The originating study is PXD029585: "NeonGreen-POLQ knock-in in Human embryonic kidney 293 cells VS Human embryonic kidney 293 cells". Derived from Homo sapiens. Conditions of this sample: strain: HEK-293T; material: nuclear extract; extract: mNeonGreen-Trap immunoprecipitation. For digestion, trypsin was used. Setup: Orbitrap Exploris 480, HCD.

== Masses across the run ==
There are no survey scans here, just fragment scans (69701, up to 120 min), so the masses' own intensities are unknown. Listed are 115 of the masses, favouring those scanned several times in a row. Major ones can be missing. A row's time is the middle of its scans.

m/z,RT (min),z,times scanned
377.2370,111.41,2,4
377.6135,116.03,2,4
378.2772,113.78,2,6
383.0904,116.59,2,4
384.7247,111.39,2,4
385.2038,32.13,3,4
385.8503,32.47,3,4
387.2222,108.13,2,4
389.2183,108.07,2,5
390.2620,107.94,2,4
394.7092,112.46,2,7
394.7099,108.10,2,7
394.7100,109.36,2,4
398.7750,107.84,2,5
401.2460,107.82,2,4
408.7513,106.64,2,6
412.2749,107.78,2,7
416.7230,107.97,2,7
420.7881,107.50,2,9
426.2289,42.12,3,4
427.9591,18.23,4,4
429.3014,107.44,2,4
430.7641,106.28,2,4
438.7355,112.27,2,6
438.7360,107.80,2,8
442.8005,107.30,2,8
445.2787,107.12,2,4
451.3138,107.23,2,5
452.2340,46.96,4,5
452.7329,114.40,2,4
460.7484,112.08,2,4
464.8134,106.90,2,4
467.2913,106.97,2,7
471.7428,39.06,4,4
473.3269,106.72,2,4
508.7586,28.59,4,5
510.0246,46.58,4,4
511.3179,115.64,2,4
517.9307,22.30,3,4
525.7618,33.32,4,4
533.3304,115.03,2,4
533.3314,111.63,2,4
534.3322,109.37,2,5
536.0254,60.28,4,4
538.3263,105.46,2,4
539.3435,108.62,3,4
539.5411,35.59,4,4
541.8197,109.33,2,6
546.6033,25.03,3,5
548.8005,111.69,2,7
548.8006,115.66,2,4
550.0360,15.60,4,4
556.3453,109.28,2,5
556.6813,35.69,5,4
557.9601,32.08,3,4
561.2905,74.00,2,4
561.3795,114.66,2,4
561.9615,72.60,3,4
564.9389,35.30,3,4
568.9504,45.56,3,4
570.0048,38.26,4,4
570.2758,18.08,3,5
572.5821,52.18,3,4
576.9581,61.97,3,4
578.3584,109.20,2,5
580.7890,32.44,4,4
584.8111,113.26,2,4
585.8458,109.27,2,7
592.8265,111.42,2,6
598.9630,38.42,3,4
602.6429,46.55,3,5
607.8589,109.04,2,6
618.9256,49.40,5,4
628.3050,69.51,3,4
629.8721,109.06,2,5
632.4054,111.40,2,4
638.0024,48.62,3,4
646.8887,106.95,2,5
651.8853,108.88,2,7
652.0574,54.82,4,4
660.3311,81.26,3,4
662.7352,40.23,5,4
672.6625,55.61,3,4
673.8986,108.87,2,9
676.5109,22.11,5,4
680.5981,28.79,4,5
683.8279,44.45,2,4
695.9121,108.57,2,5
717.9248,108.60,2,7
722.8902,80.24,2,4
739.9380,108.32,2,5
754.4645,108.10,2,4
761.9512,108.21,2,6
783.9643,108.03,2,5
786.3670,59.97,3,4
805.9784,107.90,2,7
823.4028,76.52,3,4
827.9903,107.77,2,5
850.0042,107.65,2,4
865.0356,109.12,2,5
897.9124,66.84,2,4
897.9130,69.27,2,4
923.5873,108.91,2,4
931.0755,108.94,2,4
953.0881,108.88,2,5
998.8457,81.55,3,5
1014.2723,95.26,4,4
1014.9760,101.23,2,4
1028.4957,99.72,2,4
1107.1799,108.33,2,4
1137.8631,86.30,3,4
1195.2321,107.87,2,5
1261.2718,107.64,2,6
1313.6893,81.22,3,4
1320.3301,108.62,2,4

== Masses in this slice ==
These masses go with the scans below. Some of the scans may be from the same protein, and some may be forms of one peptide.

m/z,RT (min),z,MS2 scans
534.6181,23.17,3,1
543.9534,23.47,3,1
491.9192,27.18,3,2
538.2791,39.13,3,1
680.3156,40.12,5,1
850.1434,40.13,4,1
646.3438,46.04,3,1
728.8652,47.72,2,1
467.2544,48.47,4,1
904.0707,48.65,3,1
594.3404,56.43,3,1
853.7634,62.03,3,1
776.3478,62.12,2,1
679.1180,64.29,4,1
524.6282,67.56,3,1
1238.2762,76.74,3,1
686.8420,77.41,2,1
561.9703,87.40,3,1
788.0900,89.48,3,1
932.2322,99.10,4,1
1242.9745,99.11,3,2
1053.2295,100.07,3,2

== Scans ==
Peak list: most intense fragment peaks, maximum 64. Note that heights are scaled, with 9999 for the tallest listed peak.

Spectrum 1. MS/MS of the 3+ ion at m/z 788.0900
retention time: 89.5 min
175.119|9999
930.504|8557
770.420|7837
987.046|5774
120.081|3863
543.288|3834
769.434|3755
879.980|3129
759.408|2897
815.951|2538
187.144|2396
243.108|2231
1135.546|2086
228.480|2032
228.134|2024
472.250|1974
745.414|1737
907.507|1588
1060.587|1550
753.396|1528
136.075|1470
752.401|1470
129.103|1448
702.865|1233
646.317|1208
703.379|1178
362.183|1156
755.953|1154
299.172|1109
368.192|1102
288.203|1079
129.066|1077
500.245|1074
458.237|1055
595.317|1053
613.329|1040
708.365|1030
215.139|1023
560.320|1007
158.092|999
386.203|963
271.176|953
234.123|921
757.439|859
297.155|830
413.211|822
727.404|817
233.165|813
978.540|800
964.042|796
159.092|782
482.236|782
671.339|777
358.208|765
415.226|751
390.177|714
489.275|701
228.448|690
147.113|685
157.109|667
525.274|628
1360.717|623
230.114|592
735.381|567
What it could be:
1. GANFLTQILLRPGASDLTGS(+27.99)FR 55%
2. GANFLTQILLRPGASDLT(+27.99)GSFR 30%
Positional isomers that this scan does not fully resolve.
Source protein: Dolichol-phosphate mannosyltransferase subunit 1 (DPM1, O60762)
Fragment matches (first sequence): y1 +R (175.119) | y6 (708.365) | y11 (1135.546) | y12^2+ +R (646.317) | y13^2+ +L (702.865) | y14^2+ +L (759.408) | y15^2+ +I (815.951) | y16^2+ +Q (879.980) | y17^2+ +T (930.504) | y18^2+ +L (987.046) | y19^2+ +F (1060.587) | b2 +GA (129.066) | b3 +N (243.108) | b4 +F (390.177) | y1-H2O (157.109) | y1-NH3 (158.092) | y9-H2O^2+ (482.236) | y18-NH3^2+ (978.540) | a4 (362.183) | LT-CO internal (187.144) | LT internal (215.139) | TQ internal (230.114) | immonium F (120.081)

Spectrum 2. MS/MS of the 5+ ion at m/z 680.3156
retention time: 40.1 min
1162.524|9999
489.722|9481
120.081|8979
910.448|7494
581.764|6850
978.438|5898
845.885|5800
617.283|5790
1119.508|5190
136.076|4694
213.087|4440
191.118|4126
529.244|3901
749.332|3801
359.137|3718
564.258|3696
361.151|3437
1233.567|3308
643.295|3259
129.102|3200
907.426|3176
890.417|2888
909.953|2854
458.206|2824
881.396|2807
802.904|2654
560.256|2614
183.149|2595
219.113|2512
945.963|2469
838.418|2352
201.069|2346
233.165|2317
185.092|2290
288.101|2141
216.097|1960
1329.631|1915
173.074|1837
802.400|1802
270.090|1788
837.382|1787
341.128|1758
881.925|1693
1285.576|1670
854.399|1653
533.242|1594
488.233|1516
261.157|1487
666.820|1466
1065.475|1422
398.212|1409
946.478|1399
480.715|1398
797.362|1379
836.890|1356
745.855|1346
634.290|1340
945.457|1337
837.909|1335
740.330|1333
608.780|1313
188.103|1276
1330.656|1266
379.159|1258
What it could be:
1. YSQPATSTHSPQPDPLPCSAVAPSPGSDSHHGGK 90%
Source protein: Homeobox protein Hox-A5 (HOXA5, P20719)
Fragment matches: y3 +GGK (261.157) | y4 +H (398.212) | y9 (881.396) | y10 +P (978.438) | y10^2+ (489.722) | y11 +S (1065.475) | y11^2+ (533.242) | y12 +P (1162.524) | y12^2+ (581.764) | y13 +A (1233.567) | y13^2+ (617.283) | y14^2+ +V (666.820) | y16^2+ +SA (745.855) | y17^2+ +C (797.362) | y18^2+ +P (845.885) | y18^3+ (564.258) | b3 +YSQ (379.159) | b12 (1285.576) | b12^2+ (643.295) | b14^2+ +PD (749.332) | b16^2+ +PL (854.399) | y1-H2O (129.102) | y10-H2O^2+ (480.715) | y13-NH3^2+ (608.780) | y18-H2O^2+ (836.890) | y18-NH3^2+ (837.382) | b3-H2O (361.151) | b4-H2O (458.206) | b5-H2O (529.244) | b12-H2O^2+ (634.290) | b14-H2O^2+ (740.330) | PC-CO internal (173.074) | SP internal (185.092) | SQ-CO internal (188.103) | PC internal (201.069) | PD internal (213.087) | SQ internal (216.097) | PCS-H2O internal (270.090) | PCS internal (288.101) | PCSA internal (359.137) | immonium Y (136.076)

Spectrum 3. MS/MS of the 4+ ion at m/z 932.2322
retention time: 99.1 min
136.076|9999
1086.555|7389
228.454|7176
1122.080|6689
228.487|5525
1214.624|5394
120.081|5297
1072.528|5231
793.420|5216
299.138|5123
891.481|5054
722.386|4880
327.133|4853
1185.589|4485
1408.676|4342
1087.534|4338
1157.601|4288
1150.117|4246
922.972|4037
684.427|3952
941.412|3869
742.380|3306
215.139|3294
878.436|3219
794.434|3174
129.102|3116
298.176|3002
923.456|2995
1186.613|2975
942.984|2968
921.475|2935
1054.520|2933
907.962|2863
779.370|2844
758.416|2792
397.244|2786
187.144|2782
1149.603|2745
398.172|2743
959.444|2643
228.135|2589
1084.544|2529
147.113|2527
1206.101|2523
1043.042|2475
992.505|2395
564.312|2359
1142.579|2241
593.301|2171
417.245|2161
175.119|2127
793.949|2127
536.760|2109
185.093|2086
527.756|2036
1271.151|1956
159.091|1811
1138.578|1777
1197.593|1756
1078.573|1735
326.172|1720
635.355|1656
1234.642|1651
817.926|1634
What it could be:
1. SPLVSGDESSLLLNAASTVARPVFTEYQASAFGNVK 99%
Source protein: Rho-related BTB domain-containing protein 3 (RHOBTB3, O94955)
Fragment matches: y1 +K (147.113) | y4 +GNV (417.245) | y5 +F (564.312) | y6 +A (635.355) | y7 +S (722.386) | y8 +A (793.420) | y9 +Q (921.475) | y10 +Y (1084.544) | y17^2+ (942.984) | y18^2+ +V (992.505) | y19^2+ +T (1043.042) | y20^2+ +S (1086.555) | y21^2+ +A (1122.080) | y22^2+ +A (1157.601) | y23^2+ +N (1214.624) | y24^2+ +L (1271.151) | b2 +SP (185.093) | b3 +L (298.176) | b4 +V (397.244) | b10 (959.444) | b11 +L (1072.528) | b12 +L (1185.589) | y1-H2O (129.102) | y23-NH3^2+ (1206.101) | b10-H2O (941.412) | b11-H2O (1054.520) | LN internal (228.135) | immonium F (120.081) | immonium Y (136.076)

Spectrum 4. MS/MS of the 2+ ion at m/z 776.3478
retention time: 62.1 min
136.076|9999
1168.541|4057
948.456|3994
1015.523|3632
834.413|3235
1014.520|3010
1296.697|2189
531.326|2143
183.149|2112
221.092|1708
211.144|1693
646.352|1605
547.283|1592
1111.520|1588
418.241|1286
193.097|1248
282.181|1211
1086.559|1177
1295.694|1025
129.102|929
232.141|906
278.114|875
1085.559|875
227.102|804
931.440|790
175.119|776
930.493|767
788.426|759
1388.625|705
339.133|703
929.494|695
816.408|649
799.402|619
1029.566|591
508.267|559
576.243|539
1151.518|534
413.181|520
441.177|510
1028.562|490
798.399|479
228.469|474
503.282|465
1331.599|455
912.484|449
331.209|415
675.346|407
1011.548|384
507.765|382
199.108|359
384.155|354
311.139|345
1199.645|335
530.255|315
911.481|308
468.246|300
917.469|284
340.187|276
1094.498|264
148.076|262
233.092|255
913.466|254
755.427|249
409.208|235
What it could be:
1. YGYGYNGMDLSVGR 99%
Source protein: Homeobox protein Hox-A5 (HOXA5, P20719)
Fragment matches: y1 +R (175.119) | y2 +G (232.141) | y3 +V (331.209) | y4 +S (418.241) | y5 +L (531.326) | y6 +D (646.352) | y8 +GM (834.413) | y9 +N (948.456) | y10 +Y (1111.520) | y11 +G (1168.541) | y12 +Y (1331.599) | y13 +G (1388.625) | b2 +YG (221.092) | b3 +Y (384.155) | b4 +G (441.177) | y8-H2O (816.408) | y10-NH3 (1094.498) | y11-NH3 (1151.518) | a2 (193.097) | a4 (413.181) | YN internal (278.114) | immonium Y (136.076)
Further peaks fit a co-eluting peptide: SSVKTPESIVPIAPELQPSTSR [z=3] - b5 (503.282) | y5 (547.283) | y6 (675.346) | y7 (788.426) | y8 (917.469) | b9 (929.494) | y9 (1014.520) | b10 (1028.562) | y10 (1085.559) | y12 (1295.694)

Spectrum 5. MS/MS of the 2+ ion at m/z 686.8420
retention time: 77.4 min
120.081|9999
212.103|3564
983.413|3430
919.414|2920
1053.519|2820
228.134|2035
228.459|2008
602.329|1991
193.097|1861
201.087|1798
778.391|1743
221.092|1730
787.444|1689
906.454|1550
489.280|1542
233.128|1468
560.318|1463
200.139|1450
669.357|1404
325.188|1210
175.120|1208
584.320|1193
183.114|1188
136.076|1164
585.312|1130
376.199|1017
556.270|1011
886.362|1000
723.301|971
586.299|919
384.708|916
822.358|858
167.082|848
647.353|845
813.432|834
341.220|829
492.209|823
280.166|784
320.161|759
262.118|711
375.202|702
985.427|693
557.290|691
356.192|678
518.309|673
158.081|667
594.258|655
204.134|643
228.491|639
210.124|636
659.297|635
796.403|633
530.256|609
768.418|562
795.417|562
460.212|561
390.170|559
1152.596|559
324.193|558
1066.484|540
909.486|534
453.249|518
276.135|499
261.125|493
What it could be:
1. GYVFQMEMIVR 99%
Source protein: Dolichol-phosphate mannosyltransferase subunit 1 (DPM1, O60762)
Fragment matches: y1 +R (175.120) | y4 +MIV (518.309) | y5 +E (647.353) | y6 +M (778.391) | y7 +Q (906.454) | y8 +F (1053.519) | y9 +V (1152.596) | b2 +GY (221.092) | b3 +V (320.161) | a2 (193.097) | VFQ internal (375.202) | immonium F (120.081) | immonium Y (136.076)

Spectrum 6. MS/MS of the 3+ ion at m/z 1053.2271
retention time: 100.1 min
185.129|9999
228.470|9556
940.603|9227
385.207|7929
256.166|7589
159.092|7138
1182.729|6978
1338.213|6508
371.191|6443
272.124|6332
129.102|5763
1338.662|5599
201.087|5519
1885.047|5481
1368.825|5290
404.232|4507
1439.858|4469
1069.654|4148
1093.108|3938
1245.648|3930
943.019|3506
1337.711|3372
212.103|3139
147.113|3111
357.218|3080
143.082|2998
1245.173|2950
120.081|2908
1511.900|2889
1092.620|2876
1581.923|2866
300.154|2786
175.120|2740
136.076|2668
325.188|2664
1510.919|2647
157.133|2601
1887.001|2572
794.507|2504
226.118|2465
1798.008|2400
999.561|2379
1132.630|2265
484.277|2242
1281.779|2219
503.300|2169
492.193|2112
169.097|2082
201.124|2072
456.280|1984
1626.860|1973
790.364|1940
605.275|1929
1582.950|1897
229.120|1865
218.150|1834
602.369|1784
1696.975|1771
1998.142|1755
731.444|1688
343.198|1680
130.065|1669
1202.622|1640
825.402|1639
What it could be:
1. IAAEVGQSSMWISTDAAASVLEPLKVVWAK 99%
Source protein: Bromodomain-containing protein 1 (BRD1, O95696)
Fragment matches: y1 +K (147.113) | y2 +A (218.150) | y3 +W (404.232) | y4 +V (503.300) | y5 +V (602.369) | y8 +PLK (940.603) | y9 +E (1069.654) | y10 +L (1182.729) | y11 +V (1281.779) | y12 +S (1368.825) | y13 +A (1439.858) | y14 +A (1510.919) | y15 +A (1581.923) | y16 +D (1696.975) | y17 +T (1798.008) | y18 +S (1885.047) | y18^2+ (943.019) | y19 +I (1998.142) | y19^2+ (999.561) | y20^2+ +W (1092.620) | y23^2+ +SSM (1245.173) | y25^2+ +GQ (1337.711) | b2 +IA (185.129) | b3 +A (256.166) | b4 +E (385.207) | b5 +V (484.277) | y1-H2O (129.102) | y2-NH3 (201.124) | y6-NH3^2+ (357.218) | b9-H2O (825.402) | a2 (157.133) | a5 (456.280) | AA internal (143.082) | AE internal (201.087) | EV internal (229.120) | AAE internal (272.124) | AEV internal (300.154) | AAEV internal (371.191) | SSMW internal (492.193) | immonium W (159.092) | y25^2+ iso1 (1338.213)

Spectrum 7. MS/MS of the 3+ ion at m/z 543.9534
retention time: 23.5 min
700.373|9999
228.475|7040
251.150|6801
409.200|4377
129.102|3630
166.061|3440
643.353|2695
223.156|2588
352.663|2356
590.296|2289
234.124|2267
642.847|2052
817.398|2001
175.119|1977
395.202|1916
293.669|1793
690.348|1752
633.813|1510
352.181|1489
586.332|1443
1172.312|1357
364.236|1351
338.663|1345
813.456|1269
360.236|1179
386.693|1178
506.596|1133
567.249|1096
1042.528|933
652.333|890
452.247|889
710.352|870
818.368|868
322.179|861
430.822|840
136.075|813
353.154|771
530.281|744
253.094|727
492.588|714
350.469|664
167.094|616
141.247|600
What it could be:
1. LHISHDNIGGPEGKR 99%
Source protein: Homeobox protein Hox-A5 (HOXA5, P20719)
Fragment matches: y1 +R (175.119) | y3 +GK (360.236) | y5 +PE (586.332) | y5^2+ (293.669) | y6 +G (643.353) | y6^2+ (322.179) | y7 +G (700.373) | y8 +I (813.456) | y10 +DN (1042.528) | y11^2+ +H (590.296) | y12^2+ +S (633.813) | y13^2+ +I (690.348) | b2 +LH (251.150) | b3 +I (364.236) | b6^2+ +SHD (352.181) | b7 +N (817.398) | b7^2+ (409.200) | a2 (223.156) | HD internal (253.094)

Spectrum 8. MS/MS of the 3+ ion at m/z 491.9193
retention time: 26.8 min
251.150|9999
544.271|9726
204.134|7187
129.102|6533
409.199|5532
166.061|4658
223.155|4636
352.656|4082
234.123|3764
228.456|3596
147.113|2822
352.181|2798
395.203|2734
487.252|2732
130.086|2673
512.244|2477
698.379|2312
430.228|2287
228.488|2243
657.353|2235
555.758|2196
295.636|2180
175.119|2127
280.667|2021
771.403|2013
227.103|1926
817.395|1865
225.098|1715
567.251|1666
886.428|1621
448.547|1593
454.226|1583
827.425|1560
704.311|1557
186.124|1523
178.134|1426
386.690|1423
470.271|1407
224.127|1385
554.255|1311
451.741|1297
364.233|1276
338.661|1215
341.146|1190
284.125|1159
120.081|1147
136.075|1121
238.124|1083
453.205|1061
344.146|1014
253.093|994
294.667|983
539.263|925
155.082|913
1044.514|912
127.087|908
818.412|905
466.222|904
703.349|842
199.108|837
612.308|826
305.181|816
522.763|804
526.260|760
Against scan 7, the neutral mass is about 156.10 Da lighter. The peaks in common include that scan's b2, b3, b6^2+, b7 and b7^2+. Shifted by that mass: scan 7's y3 to 204.134 (y2 here), y5 to 430.228 (y4 here), y6 to 487.252 (y5 here), y7 to 544.271 (y6 here), y8 to 657.353 (y7 here).
What it could be:
1. LHISHDNIGGPEGK 99%
Source protein: Homeobox protein Hox-A5 (HOXA5, P20719)
Fragment matches: y1 +K (147.113) | y2 +G (204.134) | y4 +PE (430.228) | y5 +G (487.252) | y6 +G (544.271) | y7 +I (657.353) | y8 +N (771.403) | y9 +D (886.428) | y10^2+ +H (512.244) | y11^2+ +S (555.758) | y12^2+ +I (612.308) | y13^3+ +H (454.226) | b2 +LH (251.150) | b3 +I (364.233) | b5^2+ +SH (294.667) | b6 +D (703.349) | b6^2+ (352.181) | b7 +N (817.395) | b7^2+ (409.199) | b10 +IGG (1044.514) | b10^2+ (522.763) | y1-H2O (129.102) | y1-NH3 (130.086) | y2-H2O (186.124) | y6-H2O (526.260) | a2 (223.155) | GP-CO internal (127.087) | GP internal (155.082) | PE-CO internal (199.108) | SH internal (225.098) | PE internal (227.103) | HD internal (253.093) | GPE internal (284.125) | GGPE internal (341.146) | ISHD internal (453.205)

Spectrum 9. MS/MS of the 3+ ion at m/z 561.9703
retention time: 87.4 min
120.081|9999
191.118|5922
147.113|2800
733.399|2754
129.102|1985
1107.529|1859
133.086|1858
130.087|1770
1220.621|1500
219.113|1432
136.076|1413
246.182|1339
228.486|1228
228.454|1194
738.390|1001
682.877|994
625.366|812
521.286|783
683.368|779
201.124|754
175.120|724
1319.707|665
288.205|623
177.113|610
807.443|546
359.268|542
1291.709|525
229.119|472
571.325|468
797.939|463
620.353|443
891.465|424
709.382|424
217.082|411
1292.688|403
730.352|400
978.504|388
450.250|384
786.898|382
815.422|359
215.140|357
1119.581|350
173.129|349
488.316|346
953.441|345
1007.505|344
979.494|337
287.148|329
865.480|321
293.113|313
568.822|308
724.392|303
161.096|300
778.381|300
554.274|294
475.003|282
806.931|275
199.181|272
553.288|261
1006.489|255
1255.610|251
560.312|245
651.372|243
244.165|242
What it could be:
1. AFTDLTRDIYELVK 99%
Source protein: Ras-related protein Rab-39B (RAB39B, Q96DA2)
Fragment matches: y1 +K (147.113) | y2 +V (246.182) | y3 +L (359.268) | y5 +YE (651.372) | y9^2+ (568.822) | y10^2+ +L (625.366) | y11^2+ +D (682.877) | y12^2+ +T (733.399) | y13^2+ +F (806.931) | b2 +AF (219.113) | y1-H2O (129.102) | y1-NH3 (130.087) | y9-NH3^2+ (560.312) | y12-H2O^2+ (724.392) | a2 (191.118) | DL-CO internal (201.124) | LT internal (215.140) | TD internal (217.082) | DL internal (229.119) | YE internal (293.113) | immonium F (120.081) | immonium Y (136.076)

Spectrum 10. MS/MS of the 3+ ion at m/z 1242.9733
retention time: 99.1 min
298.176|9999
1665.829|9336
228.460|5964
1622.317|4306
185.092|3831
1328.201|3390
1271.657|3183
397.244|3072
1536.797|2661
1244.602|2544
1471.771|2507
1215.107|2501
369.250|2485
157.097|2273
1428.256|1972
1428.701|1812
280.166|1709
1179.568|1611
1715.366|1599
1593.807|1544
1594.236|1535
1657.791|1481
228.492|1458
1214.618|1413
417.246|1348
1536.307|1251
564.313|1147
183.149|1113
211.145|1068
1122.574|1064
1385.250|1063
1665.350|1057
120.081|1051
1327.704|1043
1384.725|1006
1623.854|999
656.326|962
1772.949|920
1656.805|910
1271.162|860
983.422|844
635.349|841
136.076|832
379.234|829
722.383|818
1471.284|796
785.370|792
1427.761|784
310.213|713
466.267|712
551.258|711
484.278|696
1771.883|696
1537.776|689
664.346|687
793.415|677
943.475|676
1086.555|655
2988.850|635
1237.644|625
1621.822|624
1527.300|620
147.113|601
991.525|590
Compared with scan 3, the neutral mass is about 1.00 Da heavier. Shared peaks include scan 3's b3, b4, y1, y4, y5, y6, y7 and y8. Shifted by that mass, divided by the ion's charge: that scan's y17^2+ to 943.475, y21^2+ to 1122.574, y23^2+ to 1215.107, y24^2+ to 1271.657.
What it could be:
1. SPLVSGDESSLLLNAASTVARPVFTEYQ(+0.98)ASAFGNVK 60%
2. SPLVSGDESSLLLN(+0.98)AASTVARPVFTEYQASAFGNVK 25%
Positional isomers that this scan does not fully resolve.
Source protein: Rho-related BTB domain-containing protein 3 (RHOBTB3, O94955)
Fragment matches (first sequence): y1 +K (147.113) | y4 +GNV (417.246) | y5 +F (564.313) | y6 +A (635.349) | y7 +S (722.383) | y8 +A (793.415) | y17^2+ (943.475) | y21^2+ (1122.574) | y23^2+ +NA (1215.107) | y24^2+ +L (1271.657) | y25^2+ +L (1328.201) | y26^2+ +L (1384.725) | y27^2+ +S (1428.256) | y28^2+ +S (1471.771) | y29^2+ +E (1536.307) | y30^2+ +D (1593.807) | y31^2+ +G (1622.317) | y32^2+ +S (1665.829) | y33^2+ +V (1715.366) | y34^2+ +L (1771.883) | b2 +SP (185.092) | b3 +L (298.176) | b4 +V (397.244) | b5 +S (484.278) | b7 +GD (656.326) | b8 +E (785.370) | y29-H2O^2+ (1527.300) | y32-H2O^2+ (1656.805) | b3-H2O (280.166) | b4-H2O (379.234) | b5-H2O (466.267) | b16-H2O (1536.797) | b16-NH3 (1537.776) | a2 (157.097) | a4 (369.250) | PL-CO internal (183.149) | PL internal (211.145) | PLV internal (310.213) | immonium F (120.081) | immonium Y (136.076)

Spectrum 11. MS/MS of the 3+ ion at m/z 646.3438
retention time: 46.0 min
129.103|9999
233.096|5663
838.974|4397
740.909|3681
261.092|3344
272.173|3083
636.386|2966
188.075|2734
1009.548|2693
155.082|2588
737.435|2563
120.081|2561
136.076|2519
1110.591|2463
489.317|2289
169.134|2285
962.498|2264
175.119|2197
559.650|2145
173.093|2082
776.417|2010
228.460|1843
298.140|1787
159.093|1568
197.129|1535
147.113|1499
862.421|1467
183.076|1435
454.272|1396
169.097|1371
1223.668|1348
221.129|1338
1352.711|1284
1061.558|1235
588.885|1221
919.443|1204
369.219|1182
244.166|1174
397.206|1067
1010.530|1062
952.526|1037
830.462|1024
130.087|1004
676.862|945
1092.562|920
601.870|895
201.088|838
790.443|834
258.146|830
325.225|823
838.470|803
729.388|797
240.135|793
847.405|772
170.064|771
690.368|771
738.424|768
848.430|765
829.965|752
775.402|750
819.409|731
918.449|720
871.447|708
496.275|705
What it could be:
1. MEPVKELTGGGTTFSVRK 99%
Source protein: Bromodomain-containing protein 1 (BRD1, O95696)
Fragment matches: y1 +K (147.113) | y4 +SVR (489.317) | y5 +F (636.386) | y6 +T (737.435) | y6^2+ (369.219) | y7 +T (838.470) | y9 +GG (952.526) | y10 +G (1009.548) | y11 +T (1110.591) | y12 +L (1223.668) | y13 +E (1352.711) | y13^2+ (676.862) | y14^2+ +K (740.909) | y15^2+ +V (790.443) | y16^2+ +P (838.974) | y16^3+ (559.650) | b2 +ME (261.092) | y1-H2O (129.103) | y1-NH3 (130.087) | y10-H2O^2+ (496.275) | y11-H2O (1092.562) | y16-H2O^2+ (829.965) | y16-NH3^2+ (830.462) | a2 (233.096) | PV-CO internal (169.134) | PV internal (197.129) | KE-H2O internal (240.135) | KE internal (258.146) | PVK internal (325.225) | immonium F (120.081)

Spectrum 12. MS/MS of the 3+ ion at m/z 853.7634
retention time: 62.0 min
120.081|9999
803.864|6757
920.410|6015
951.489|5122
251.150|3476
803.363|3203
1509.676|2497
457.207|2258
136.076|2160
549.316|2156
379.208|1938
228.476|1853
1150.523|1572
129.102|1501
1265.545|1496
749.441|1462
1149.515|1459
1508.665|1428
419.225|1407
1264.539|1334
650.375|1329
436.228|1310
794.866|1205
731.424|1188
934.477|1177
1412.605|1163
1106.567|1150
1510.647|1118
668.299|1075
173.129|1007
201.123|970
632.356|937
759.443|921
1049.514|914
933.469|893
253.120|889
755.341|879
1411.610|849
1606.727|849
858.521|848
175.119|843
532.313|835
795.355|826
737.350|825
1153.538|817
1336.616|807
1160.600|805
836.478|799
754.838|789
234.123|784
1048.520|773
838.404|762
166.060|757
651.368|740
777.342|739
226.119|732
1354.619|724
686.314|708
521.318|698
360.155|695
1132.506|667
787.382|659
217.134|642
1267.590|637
What it could be:
1. ISGVALHDQGQYECQAVNIIGSQK via the M+1 peak 85%
Source protein: Peroxidasin homolog (PXDN, Q92626)
Fragment matches: y4 (419.225) | y5 +I (532.313) | y7 +NI (759.443) | y8 +V (858.521) | y11 +CQA (1160.600) | b2 +IS (201.123) | b11 (1106.567) | y1-H2O (129.102) | a2 (173.129) | immonium Y (136.076)

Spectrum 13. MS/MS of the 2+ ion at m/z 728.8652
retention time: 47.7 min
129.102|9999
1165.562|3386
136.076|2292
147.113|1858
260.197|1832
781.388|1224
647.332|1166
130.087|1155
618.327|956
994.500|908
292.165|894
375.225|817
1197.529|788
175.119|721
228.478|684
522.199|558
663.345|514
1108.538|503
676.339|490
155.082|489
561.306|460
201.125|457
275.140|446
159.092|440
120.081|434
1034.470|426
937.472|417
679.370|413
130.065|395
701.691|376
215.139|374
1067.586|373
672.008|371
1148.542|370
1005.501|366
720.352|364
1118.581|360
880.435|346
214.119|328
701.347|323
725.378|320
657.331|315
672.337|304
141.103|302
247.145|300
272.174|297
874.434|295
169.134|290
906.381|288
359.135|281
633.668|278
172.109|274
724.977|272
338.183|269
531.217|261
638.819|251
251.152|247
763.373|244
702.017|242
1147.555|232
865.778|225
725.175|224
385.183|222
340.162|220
What it could be:
1. YKGNGGVYGWDLK 99%
Source protein: Dolichol-phosphate mannosyltransferase subunit 1 (DPM1, O60762)
Fragment matches: y1 +K (147.113) | y2 +L (260.197) | y3 +D (375.225) | y4 +W (561.306) | y5 +G (618.327) | y6 +Y (781.388) | y8 +GV (937.472) | y9 +G (994.500) | y10 +N (1108.538) | y11 +G (1165.562) | y12^2+ +K (647.332) | b2 +YK (292.165) | b7 (676.339) | b11 (1197.529) | y1-H2O (129.102) | y1-NH3 (130.087) | y6-H2O (763.373) | y11-H2O (1147.555) | y11-NH3 (1148.542) | y12-NH3^2+ (638.819) | b2-NH3 (275.140) | precursor-NH3^2+ (720.352) | GGV internal (214.119) | GWD internal (359.135) | YGWD internal (522.199) | immonium Y (136.076) | immonium W (159.092)

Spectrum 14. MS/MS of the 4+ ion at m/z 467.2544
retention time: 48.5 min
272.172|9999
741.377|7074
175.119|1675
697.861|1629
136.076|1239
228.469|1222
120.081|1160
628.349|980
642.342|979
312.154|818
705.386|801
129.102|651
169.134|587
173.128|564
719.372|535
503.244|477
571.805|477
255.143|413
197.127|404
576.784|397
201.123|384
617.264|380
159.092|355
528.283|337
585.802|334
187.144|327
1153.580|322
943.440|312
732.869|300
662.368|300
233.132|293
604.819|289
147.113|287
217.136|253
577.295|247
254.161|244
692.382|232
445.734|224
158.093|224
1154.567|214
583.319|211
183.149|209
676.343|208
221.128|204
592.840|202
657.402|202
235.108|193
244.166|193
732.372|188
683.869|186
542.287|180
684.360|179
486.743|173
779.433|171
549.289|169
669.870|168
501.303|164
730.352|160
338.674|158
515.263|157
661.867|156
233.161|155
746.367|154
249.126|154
What it could be:
1. ISWTRGDRTPLPVDPR 90%
Source protein: Peroxidasin homolog (PXDN, Q92626)
Fragment matches: y1 +R (175.119) | y2 +P (272.172) | y5 +PVD (583.319) | b2 +IS (201.123) | b10^2+ (585.802) | b11^2+ +L (642.342) | y1-NH3 (158.093) | y2-H2O (254.161) | y2-NH3 (255.143) | b10-NH3 (1153.580) | b10-NH3^2+ (577.295) | a2 (173.128) | PVD internal (312.154) | immonium W (159.092)

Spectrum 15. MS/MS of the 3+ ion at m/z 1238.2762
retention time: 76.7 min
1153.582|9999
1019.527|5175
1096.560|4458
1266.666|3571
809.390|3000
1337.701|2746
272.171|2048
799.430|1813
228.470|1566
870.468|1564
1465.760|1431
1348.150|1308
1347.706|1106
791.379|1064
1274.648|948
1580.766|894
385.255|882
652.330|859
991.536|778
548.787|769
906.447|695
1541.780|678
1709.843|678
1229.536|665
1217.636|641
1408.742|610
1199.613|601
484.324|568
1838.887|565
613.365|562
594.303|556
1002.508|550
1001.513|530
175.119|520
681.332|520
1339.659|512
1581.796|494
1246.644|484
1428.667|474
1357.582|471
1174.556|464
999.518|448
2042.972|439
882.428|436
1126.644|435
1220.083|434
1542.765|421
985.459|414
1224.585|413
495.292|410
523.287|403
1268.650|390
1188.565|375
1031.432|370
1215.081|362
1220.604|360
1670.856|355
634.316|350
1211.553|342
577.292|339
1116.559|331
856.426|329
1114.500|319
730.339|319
What it could be:
1. LSQQHSQPLPTGPGLEGFEEDGAALGPEAGEEVLPR 99%
Source protein: Bromodomain-containing protein 1 (BRD1, O95696)
Fragment matches: y1 +R (175.119) | y2 +P (272.171) | y3 +L (385.255) | y4 +V (484.324) | y5 +E (613.365) | y7 +GE (799.430) | y8 +A (870.468) | y9 +E (999.518) | y10 +P (1096.560) | y10^2+ (548.787) | y11 +G (1153.582) | y11^2+ (577.292) | y12 +L (1266.666) | y13 +A (1337.701) | y14 +A (1408.742) | y15 +G (1465.760) | y16 +D (1580.766) | y17 +E (1709.843) | y18 +E (1838.887) | y20 +GF (2042.972) | y24^2+ (1220.083) | b5 (594.303) | b6 +S (681.332) | b7 +Q (809.390) | b8 +P (906.447) | b9 +L (1019.527) | b10 +P (1116.559) | b11 +T (1217.636) | b12 +G (1274.648) | b15 +PGL (1541.780) | b16 +E (1670.856) | b19^2+ +GFE (1002.508) | b23^2+ (1188.565) | y24-NH3^2+ (1211.553) | b7-H2O (791.379) | b9-H2O (1001.513) | b11-H2O (1199.613) | b24-H2O^2+ (1215.081) | a9 (991.536) | PTGPGL internal (523.287)

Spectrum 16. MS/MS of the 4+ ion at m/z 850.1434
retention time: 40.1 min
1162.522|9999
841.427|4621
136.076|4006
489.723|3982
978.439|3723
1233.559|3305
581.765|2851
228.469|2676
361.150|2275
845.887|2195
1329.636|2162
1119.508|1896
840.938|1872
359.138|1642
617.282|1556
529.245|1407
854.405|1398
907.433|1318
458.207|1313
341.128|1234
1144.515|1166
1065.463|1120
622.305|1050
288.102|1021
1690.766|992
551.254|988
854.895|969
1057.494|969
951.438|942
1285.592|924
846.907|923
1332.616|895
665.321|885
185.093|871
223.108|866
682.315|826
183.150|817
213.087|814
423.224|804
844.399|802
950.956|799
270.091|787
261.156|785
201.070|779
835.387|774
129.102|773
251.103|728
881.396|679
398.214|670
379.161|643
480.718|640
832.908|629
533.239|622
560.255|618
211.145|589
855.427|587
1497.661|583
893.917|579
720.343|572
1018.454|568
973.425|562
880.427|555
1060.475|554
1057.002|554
The same neutral mass as scan 2, in a different charge state and at about the same time. Shared peaks include scan 2's y10^2+, y11, y11^2+, y12, y12^2+, y13, y13^2+ and y18^2+.
What it could be:
1. YSQPATSTHSPQPDPLPCSAVAPSPGSDSHHGGK 90%
Source protein: Homeobox protein Hox-A5 (HOXA5, P20719)
Fragment matches: y3 +GGK (261.156) | y4 +H (398.214) | y6 +SH (622.305) | y9 +GSD (881.396) | y10 +P (978.439) | y10^2+ (489.723) | y11 +S (1065.463) | y11^2+ (533.239) | y12 +P (1162.522) | y12^2+ (581.765) | y13 +A (1233.559) | y13^2+ (617.282) | y14 +V (1332.616) | y18 (1690.766) | y18^2+ (845.887) | y20^2+ +PL (950.956) | y22^2+ +PD (1057.002) | b2 +YS (251.103) | b3 +Q (379.161) | b9 (973.425) | b10 +S (1060.475) | b12 +PQ (1285.592) | b14 +PD (1497.661) | b16^2+ +PL (854.405) | y1-H2O (129.102) | y10-H2O^2+ (480.718) | y12-H2O (1144.515) | b3-H2O (361.150) | b4-H2O (458.207) | b5-H2O (529.245) | b17-H2O^2+ (893.917) | a2 (223.108) | PL-CO internal (183.150) | SP internal (185.093) | PC internal (201.070) | PL internal (211.145) | PD internal (213.087) | PCS-H2O internal (270.091) | PCS internal (288.102) | PCSA internal (359.138) | PDPL internal (423.224) | immonium Y (136.076)

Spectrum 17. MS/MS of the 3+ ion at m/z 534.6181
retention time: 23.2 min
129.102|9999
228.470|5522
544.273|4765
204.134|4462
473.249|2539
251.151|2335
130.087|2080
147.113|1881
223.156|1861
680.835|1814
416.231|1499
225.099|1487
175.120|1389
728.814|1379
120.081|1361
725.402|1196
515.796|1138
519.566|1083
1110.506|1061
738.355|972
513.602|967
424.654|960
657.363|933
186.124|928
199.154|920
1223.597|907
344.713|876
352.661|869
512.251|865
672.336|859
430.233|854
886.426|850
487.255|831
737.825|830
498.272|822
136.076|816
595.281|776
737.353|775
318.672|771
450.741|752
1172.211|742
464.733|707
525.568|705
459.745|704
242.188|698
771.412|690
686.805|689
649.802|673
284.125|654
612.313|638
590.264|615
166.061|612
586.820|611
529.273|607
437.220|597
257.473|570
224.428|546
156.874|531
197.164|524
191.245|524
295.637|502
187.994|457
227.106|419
Relative to scan 8, this peptide measures about 128.10 Da heavier. The peaks in common include that scan's y4, y5, y6, y7, y8, y9, y10^2+ and y12^2+. Moved by the same mass, divided by the ion's charge: scan 8's b6^2+ to 416.231 (b7^2+ here), b7^2+ to 473.249 (b8^2+ here), b10^2+ to 586.820 (b11^2+ here).
What it could be:
1. KLHISHDNIGGPEGK 99%
Source protein: Homeobox protein Hox-A5 (HOXA5, P20719)
Fragment matches: y1 +K (147.113) | y2 +G (204.134) | y4 +PE (430.233) | y5 +G (487.255) | y6 +G (544.273) | y7 +I (657.363) | y8 +N (771.412) | y9 +D (886.426) | y10^2+ +H (512.251) | y11 +S (1110.506) | y12 +I (1223.597) | y12^2+ (612.313) | y13^2+ +H (680.835) | b2 +KL (242.188) | b7^2+ (416.231) | b8^2+ +N (473.249) | b11^2+ +IGG (586.820) | y1-H2O (129.102) | y1-NH3 (130.087) | y2-H2O (186.124) | y13-NH3^2+ (672.336) | b8-NH3^2+ (464.733) | GPE internal (284.125)

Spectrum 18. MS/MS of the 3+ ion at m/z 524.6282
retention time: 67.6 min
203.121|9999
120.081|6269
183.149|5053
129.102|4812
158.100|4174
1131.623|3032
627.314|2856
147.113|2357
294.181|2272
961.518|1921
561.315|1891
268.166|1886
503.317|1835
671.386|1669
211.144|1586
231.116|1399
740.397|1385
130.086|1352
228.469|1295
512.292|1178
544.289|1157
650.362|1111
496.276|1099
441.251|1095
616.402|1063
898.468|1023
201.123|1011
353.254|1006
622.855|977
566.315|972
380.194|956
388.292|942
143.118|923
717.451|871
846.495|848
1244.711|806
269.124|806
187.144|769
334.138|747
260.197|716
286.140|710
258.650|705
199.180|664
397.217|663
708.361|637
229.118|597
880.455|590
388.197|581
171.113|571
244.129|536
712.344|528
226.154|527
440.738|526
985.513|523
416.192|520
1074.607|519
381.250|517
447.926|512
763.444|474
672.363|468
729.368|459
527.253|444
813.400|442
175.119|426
What it could be:
1. MVPLGIDETIDKLK 99%
Source protein: Bromodomain-containing protein 1 (BRD1, O95696)
Fragment matches: y1 +K (147.113) | y2 +L (260.197) | y3 +K (388.292) | y4 +D (503.317) | y5 +I (616.402) | y6 +T (717.451) | y7 +E (846.495) | y8 +D (961.518) | y9 +I (1074.607) | y10 +G (1131.623) | y10^2+ (566.315) | y11 +L (1244.711) | y11^2+ (622.855) | y12^2+ +P (671.386) | y12^3+ (447.926) | b2 +MV (231.116) | b4 +PL (441.251) | y1-H2O (129.102) | y1-NH3 (130.086) | a2 (203.121) | PLG internal (268.166) | GID internal (286.140) | PLGI internal (381.250) | PLGID internal (496.276)
Further peaks fit a co-eluting peptide: KPGNFQGTLDAFFK [z=3] - b2 (226.154) | y2 (294.181) | b4 (397.217) | b5 (544.289) | y5 (627.314) | b7 (729.368) | y6 (740.397) | y8 (898.468)

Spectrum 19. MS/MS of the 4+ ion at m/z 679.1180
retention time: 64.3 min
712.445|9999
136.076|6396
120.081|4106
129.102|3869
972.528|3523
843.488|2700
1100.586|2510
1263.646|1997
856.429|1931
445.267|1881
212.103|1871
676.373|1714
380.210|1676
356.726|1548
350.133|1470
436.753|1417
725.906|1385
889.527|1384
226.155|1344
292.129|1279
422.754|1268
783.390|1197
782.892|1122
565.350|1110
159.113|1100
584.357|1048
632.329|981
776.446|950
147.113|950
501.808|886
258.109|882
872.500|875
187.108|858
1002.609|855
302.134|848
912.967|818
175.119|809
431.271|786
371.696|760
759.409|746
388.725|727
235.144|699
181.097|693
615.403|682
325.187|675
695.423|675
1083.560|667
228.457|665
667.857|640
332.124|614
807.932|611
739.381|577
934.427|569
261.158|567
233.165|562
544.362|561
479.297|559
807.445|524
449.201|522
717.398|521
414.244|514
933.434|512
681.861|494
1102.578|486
What it could be:
1. KPKPNPNLLFSDVYQEMPAQLRK 99%
Source protein: 2-oxoisovalerate dehydrogenase subunit alpha, mitochondrial (BCKDHA, P12694)
Fragment matches: y1 +K (147.113) | y4 +QLR (544.362) | y6 +PA (712.445) | y6^2+ (356.726) | y7 +M (843.488) | y8 +E (972.528) | y9 +Q (1100.586) | y10 +Y (1263.646) | y10^2+ (632.329) | y11^2+ +V (681.861) | y12^2+ +D (739.381) | y13^2+ +S (782.892) | y14^2+ +F (856.429) | y15^2+ +L (912.967) | b2 +KP (226.155) | b5 +KPN (565.350) | b7 +PN (776.446) | b7^2+ (388.725) | b8 +L (889.527) | b8^2+ (445.267) | b9 +L (1002.609) | b9^2+ (501.808) | b12^2+ +FSD (676.373) | b13^2+ +V (725.906) | b14^2+ +Y (807.445) | y1-H2O (129.102) | y6-NH3 (695.423) | y9-NH3 (1083.560) | b7-NH3 (759.409) | b7-NH3^2+ (380.210) | b8-NH3 (872.500) | b8-NH3^2+ (436.753) | b12-NH3^2+ (667.857) | b13-NH3^2+ (717.398) | PN internal (212.103) | LF-CO internal (233.165) | QE internal (258.109) | LF internal (261.158) | YQ internal (292.129) | SDV internal (302.134) | PNL internal (325.187) | FSD-H2O internal (332.124) | FSD internal (350.133) | FSDV internal (449.201) | immonium F (120.081) | immonium Y (136.076) | y13^2+ iso1 (783.390)

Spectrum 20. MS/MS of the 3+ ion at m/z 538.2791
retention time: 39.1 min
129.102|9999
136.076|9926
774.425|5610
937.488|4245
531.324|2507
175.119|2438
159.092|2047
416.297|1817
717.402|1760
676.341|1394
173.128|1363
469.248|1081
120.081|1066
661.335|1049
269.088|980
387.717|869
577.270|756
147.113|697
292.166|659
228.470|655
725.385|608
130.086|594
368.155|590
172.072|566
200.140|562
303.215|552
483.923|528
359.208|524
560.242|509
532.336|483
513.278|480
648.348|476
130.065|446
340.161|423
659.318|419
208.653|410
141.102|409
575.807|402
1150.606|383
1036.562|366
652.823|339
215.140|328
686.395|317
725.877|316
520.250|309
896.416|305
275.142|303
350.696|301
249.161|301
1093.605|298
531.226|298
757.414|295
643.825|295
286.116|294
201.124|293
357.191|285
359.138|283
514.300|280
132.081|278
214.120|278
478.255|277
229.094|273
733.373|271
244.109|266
Against scan 13, this peptide measures about 156.10 Da heavier. The peaks in common include that scan's b2 and b7. Shifted by that mass: that scan's y1 to 303.215 (y2 here), y2 to 416.297 (y3 here), y3 to 531.324 (y4 here), y4 to 717.402 (y5 here), y5 to 774.425 (y6 here).
What it could be:
1. YKGNGGVYGWDLKR 99%
Source protein: Dolichol-phosphate mannosyltransferase subunit 1 (DPM1, O60762)
Fragment matches: y1 +R (175.119) | y2 +K (303.215) | y3 +L (416.297) | y3^2+ (208.653) | y4 +D (531.324) | y5 +W (717.402) | y5^2+ (359.208) | y6 +G (774.425) | y6^2+ (387.717) | y7 +Y (937.488) | y7^2+ (469.248) | y8 +V (1036.562) | y10 +GG (1150.606) | y10^2+ (575.807) | y12^2+ +GN (661.335) | y13^2+ +K (725.385) | y13^3+ (483.923) | b2 +YK (292.166) | b5 +GNG (520.250) | b6 +G (577.270) | b7 +V (676.341) | b9 +YG (896.416) | y3-NH3^2+ (200.140) | y4-NH3 (514.300) | y5-NH3^2+ (350.696) | y12-NH3^2+ (652.823) | b2-NH3 (275.142) | b6-NH3 (560.242) | b7-NH3 (659.318) | a7 (648.348) | GN internal (172.072) | GGV internal (214.120) | GNG internal (229.094) | GW internal (244.109) | GNGG internal (286.116) | GWD internal (359.138) | immonium Y (136.076) | immonium W (159.092)

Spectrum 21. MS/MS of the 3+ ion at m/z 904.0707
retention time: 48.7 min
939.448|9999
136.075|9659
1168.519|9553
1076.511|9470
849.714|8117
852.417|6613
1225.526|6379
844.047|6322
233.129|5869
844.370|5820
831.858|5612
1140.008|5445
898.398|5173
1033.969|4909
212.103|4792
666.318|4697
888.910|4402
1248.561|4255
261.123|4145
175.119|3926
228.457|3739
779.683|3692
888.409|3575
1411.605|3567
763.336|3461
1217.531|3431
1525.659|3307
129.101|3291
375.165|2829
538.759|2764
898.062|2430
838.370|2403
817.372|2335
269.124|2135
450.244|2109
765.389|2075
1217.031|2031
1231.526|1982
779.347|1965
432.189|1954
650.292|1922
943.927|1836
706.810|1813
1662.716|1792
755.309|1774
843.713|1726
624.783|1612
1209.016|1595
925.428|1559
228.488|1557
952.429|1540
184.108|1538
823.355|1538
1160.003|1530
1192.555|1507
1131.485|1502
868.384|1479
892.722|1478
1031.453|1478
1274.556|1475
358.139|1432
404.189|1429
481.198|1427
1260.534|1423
What it could be:
1. YPNGPDYQLHNYGDHSSVSEQFR 99%
Source protein: Homeobox protein Hox-A5 (HOXA5, P20719)
Fragment matches: y1 +R (175.119) | y3 +QF (450.244) | y5 +SE (666.318) | y6 +V (765.389) | y7 +S (852.417) | y8 +S (939.448) | y9 +H (1076.511) | y9^2+ (538.759) | y11 +GD (1248.561) | y11^2+ (624.783) | y12 +Y (1411.605) | y13 +N (1525.659) | y13^2+ (763.336) | y14 +H (1662.716) | y14^2+ (831.858) | y15^2+ +L (888.409) | y16^2+ +Q (952.429) | y17^2+ +Y (1033.969) | y19^2+ +PD (1140.008) | y20^2+ +G (1168.519) | y20^3+ (779.347) | y21^2+ +N (1225.526) | y22^3+ +P (849.714) | b2 +YP (261.123) | b3 +N (375.165) | b4 +G (432.189) | b11^2+ (650.292) | y11-NH3 (1231.526) | y14-NH3^2+ (823.355) | y16-NH3^2+ (943.927) | y19-NH3^2+ (1131.485) | y20-NH3^2+ (1160.003) | y21-NH3^2+ (1217.031) | b3-NH3 (358.139) | b9-NH3 (1031.453) | a2 (233.129) | precursor-H2O^3+ (898.062) | precursor-NH3^3+ (898.398) | PN-CO internal (184.108) | PN internal (212.103) | PNG internal (269.124) | immonium Y (136.075) | y20^3+ iso1 (779.683) | y15^2+ iso1 (888.910) | y21-NH3^2+ iso1 (1217.531)

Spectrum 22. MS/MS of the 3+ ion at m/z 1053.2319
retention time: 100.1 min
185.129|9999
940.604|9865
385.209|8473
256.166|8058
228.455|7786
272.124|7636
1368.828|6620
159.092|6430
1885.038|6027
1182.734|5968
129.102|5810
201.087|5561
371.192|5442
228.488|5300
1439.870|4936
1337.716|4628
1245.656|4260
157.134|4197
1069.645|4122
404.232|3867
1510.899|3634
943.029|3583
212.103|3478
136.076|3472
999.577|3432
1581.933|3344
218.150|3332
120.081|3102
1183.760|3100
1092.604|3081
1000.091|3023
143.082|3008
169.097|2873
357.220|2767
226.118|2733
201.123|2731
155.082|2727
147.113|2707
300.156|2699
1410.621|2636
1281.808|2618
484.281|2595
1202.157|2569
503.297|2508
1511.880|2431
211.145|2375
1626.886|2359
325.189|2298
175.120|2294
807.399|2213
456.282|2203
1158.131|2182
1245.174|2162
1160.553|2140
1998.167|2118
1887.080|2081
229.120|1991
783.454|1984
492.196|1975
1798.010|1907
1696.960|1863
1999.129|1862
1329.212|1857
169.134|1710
Same precursor as scan 6 and at about the same time. The peaks in common include that scan's y16, y17, y18, y18^2+, y19^2+, y20^2+, y23^2+ and y25^2+.
What it could be:
1. IAAEVGQSSMWISTDAAASVLEPLKVVWAK 90%
Source protein: Bromodomain-containing protein 1 (BRD1, O95696)
Fragment matches: y1 +K (147.113) | y2 +A (218.150) | y3 +W (404.232) | y4 +V (503.297) | y8 (940.604) | y9 +E (1069.645) | y10 +L (1182.734) | y11 +V (1281.808) | y12 +S (1368.828) | y13 +A (1439.870) | y14 +A (1510.899) | y15 +A (1581.933) | y16 +D (1696.960) | y17 +T (1798.010) | y18 +S (1885.038) | y18^2+ (943.029) | y19^2+ +I (999.577) | y20^2+ +W (1092.604) | y21^2+ +M (1158.131) | y23^2+ +SS (1245.174) | y25^2+ +GQ (1337.716) | b2 +IA (185.129) | b3 +A (256.166) | b4 +E (385.209) | b5 +V (484.281) | b11 (1160.553) | y1-H2O (129.102) | y2-NH3 (201.123) | y6-NH3^2+ (357.220) | y25-NH3^2+ (1329.212) | a2 (157.134) | a5 (456.282) | AA internal (143.082) | AE internal (201.087) | PL internal (211.145) | EV internal (229.120) | AAE internal (272.124) | AEV internal (300.156) | AAEV internal (371.192) | SSMW internal (492.196) | immonium W (159.092)

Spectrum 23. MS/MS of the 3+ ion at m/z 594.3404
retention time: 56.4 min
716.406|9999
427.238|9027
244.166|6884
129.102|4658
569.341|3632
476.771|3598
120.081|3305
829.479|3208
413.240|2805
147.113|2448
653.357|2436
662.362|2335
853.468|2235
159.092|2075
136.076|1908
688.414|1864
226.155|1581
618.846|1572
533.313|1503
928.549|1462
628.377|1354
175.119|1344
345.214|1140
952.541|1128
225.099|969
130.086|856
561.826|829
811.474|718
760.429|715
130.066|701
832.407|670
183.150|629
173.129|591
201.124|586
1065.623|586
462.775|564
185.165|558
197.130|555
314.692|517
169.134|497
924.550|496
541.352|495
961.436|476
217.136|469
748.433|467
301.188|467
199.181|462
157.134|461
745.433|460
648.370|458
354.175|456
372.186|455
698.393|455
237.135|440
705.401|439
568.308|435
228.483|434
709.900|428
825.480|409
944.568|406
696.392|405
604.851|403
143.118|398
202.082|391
What it could be:
1. RGIIEFHVIGNSLTPK 99%
Source protein: Histone acetyltransferase KAT2A (KAT2A, Q92830)
Fragment matches: y1 +K (147.113) | y2 +P (244.166) | y3 +T (345.214) | y8 (829.479) | y9 +V (928.549) | b5 (569.341) | b6 +F (716.406) | b7 +H (853.468) | b7^2+ (427.238) | b8 +V (952.541) | b8^2+ (476.771) | b9 +I (1065.623) | b9^2+ (533.313) | b10^2+ +G (561.826) | b11^2+ +N (618.846) | b12^2+ +S (662.362) | y1-H2O (129.102) | y1-NH3 (130.086) | y2-H2O (226.155) | y8-H2O (811.474) | b6-H2O (698.393) | b12-H2O^2+ (653.357) | b13-H2O^2+ (709.900) | b14-H2O^2+ (760.429) | a6 (688.414) | a7 (825.480) | SL-CO internal (173.129) | SL internal (201.124) | NS internal (202.082) | HV internal (237.135) | IGNS internal (372.186) | GIIE internal (413.240) | immonium F (120.081)

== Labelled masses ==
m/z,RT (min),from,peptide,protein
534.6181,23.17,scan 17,KLHISHDNIGGPEGK,HOXA5
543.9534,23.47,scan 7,LHISHDNIGGPEGKR,HOXA5
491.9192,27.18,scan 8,LHISHDNIGGPEGK,HOXA5
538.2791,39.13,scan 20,YKGNGGVYGWDLKR,DPM1
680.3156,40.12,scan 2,YSQPATSTHSPQPDPLPCSAVAPSPGSDSHHGGK,HOXA5
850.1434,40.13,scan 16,YSQPATSTHSPQPDPLPCSAVAPSPGSDSHHGGK,HOXA5
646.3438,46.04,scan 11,MEPVKELTGGGTTFSVRK,BRD1
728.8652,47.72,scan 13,YKGNGGVYGWDLK,DPM1
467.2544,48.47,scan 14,ISWTRGDRTPLPVDPR,PXDN
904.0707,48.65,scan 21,YPNGPDYQLHNYGDHSSVSEQFR,HOXA5
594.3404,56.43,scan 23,RGIIEFHVIGNSLTPK,KAT2A
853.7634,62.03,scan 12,ISGVALHDQGQYECQAVNIIGSQK via the M+1 peak,PXDN
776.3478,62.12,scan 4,YGYGYNGMDLSVGR,HOXA5
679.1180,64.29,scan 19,KPKPNPNLLFSDVYQEMPAQLRK,BCKDHA
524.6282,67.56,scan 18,MVPLGIDETIDKLK,BRD1
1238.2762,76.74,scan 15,LSQQHSQPLPTGPGLEGFEEDGAALGPEAGEEVLPR,BRD1
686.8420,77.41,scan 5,GYVFQMEMIVR,DPM1
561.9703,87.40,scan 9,AFTDLTRDIYELVK,RAB39B
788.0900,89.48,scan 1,GANFLTQILLRPGASDLTGS(+27.99)FR (site uncertain),DPM1
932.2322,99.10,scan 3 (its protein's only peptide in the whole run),SPLVSGDESSLLLNAASTVARPVFTEYQASAFGNVK,RHOBTB3 (rests on one peptide)
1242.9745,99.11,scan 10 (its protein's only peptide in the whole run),SPLVSGDESSLLLNAASTVARPVFTEYQ(+0.98)ASAFGNVK (site uncertain),RHOBTB3 (rests on one peptide)
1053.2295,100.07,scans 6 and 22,IAAEVGQSSMWISTDAAASVLEPLKVVWAK,BRD1

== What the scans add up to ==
- Scans 1, 5, 13 and 20: 4 peptides of Dolichol-phosphate mannosyltransferase subunit 1 (DPM1, O60762). These scans cover residues 148-161, 167-188 and 206-216 of its 260 residues.
- Scans 2, 4, 7, 8, 16, 17 and 21: 6 peptides of Homeobox protein Hox-A5 (HOXA5, P20719). These scans cover residues 13-35, 45-58, 86-119 and 182-197 of its 270 residues.
- Scans 6, 11, 15, 18 and 22: 4 peptides of Bromodomain-containing protein 1 (BRD1, O95696). These scans cover residues 364-381, 755-790, 907-936 and 1006-1019 of its 1058 residues.
- Scans 12 and 14: 2 peptides of Peroxidasin homolog (PXDN, Q92626). These scans cover residues 373-388 and 489-512 of its 1479 residues.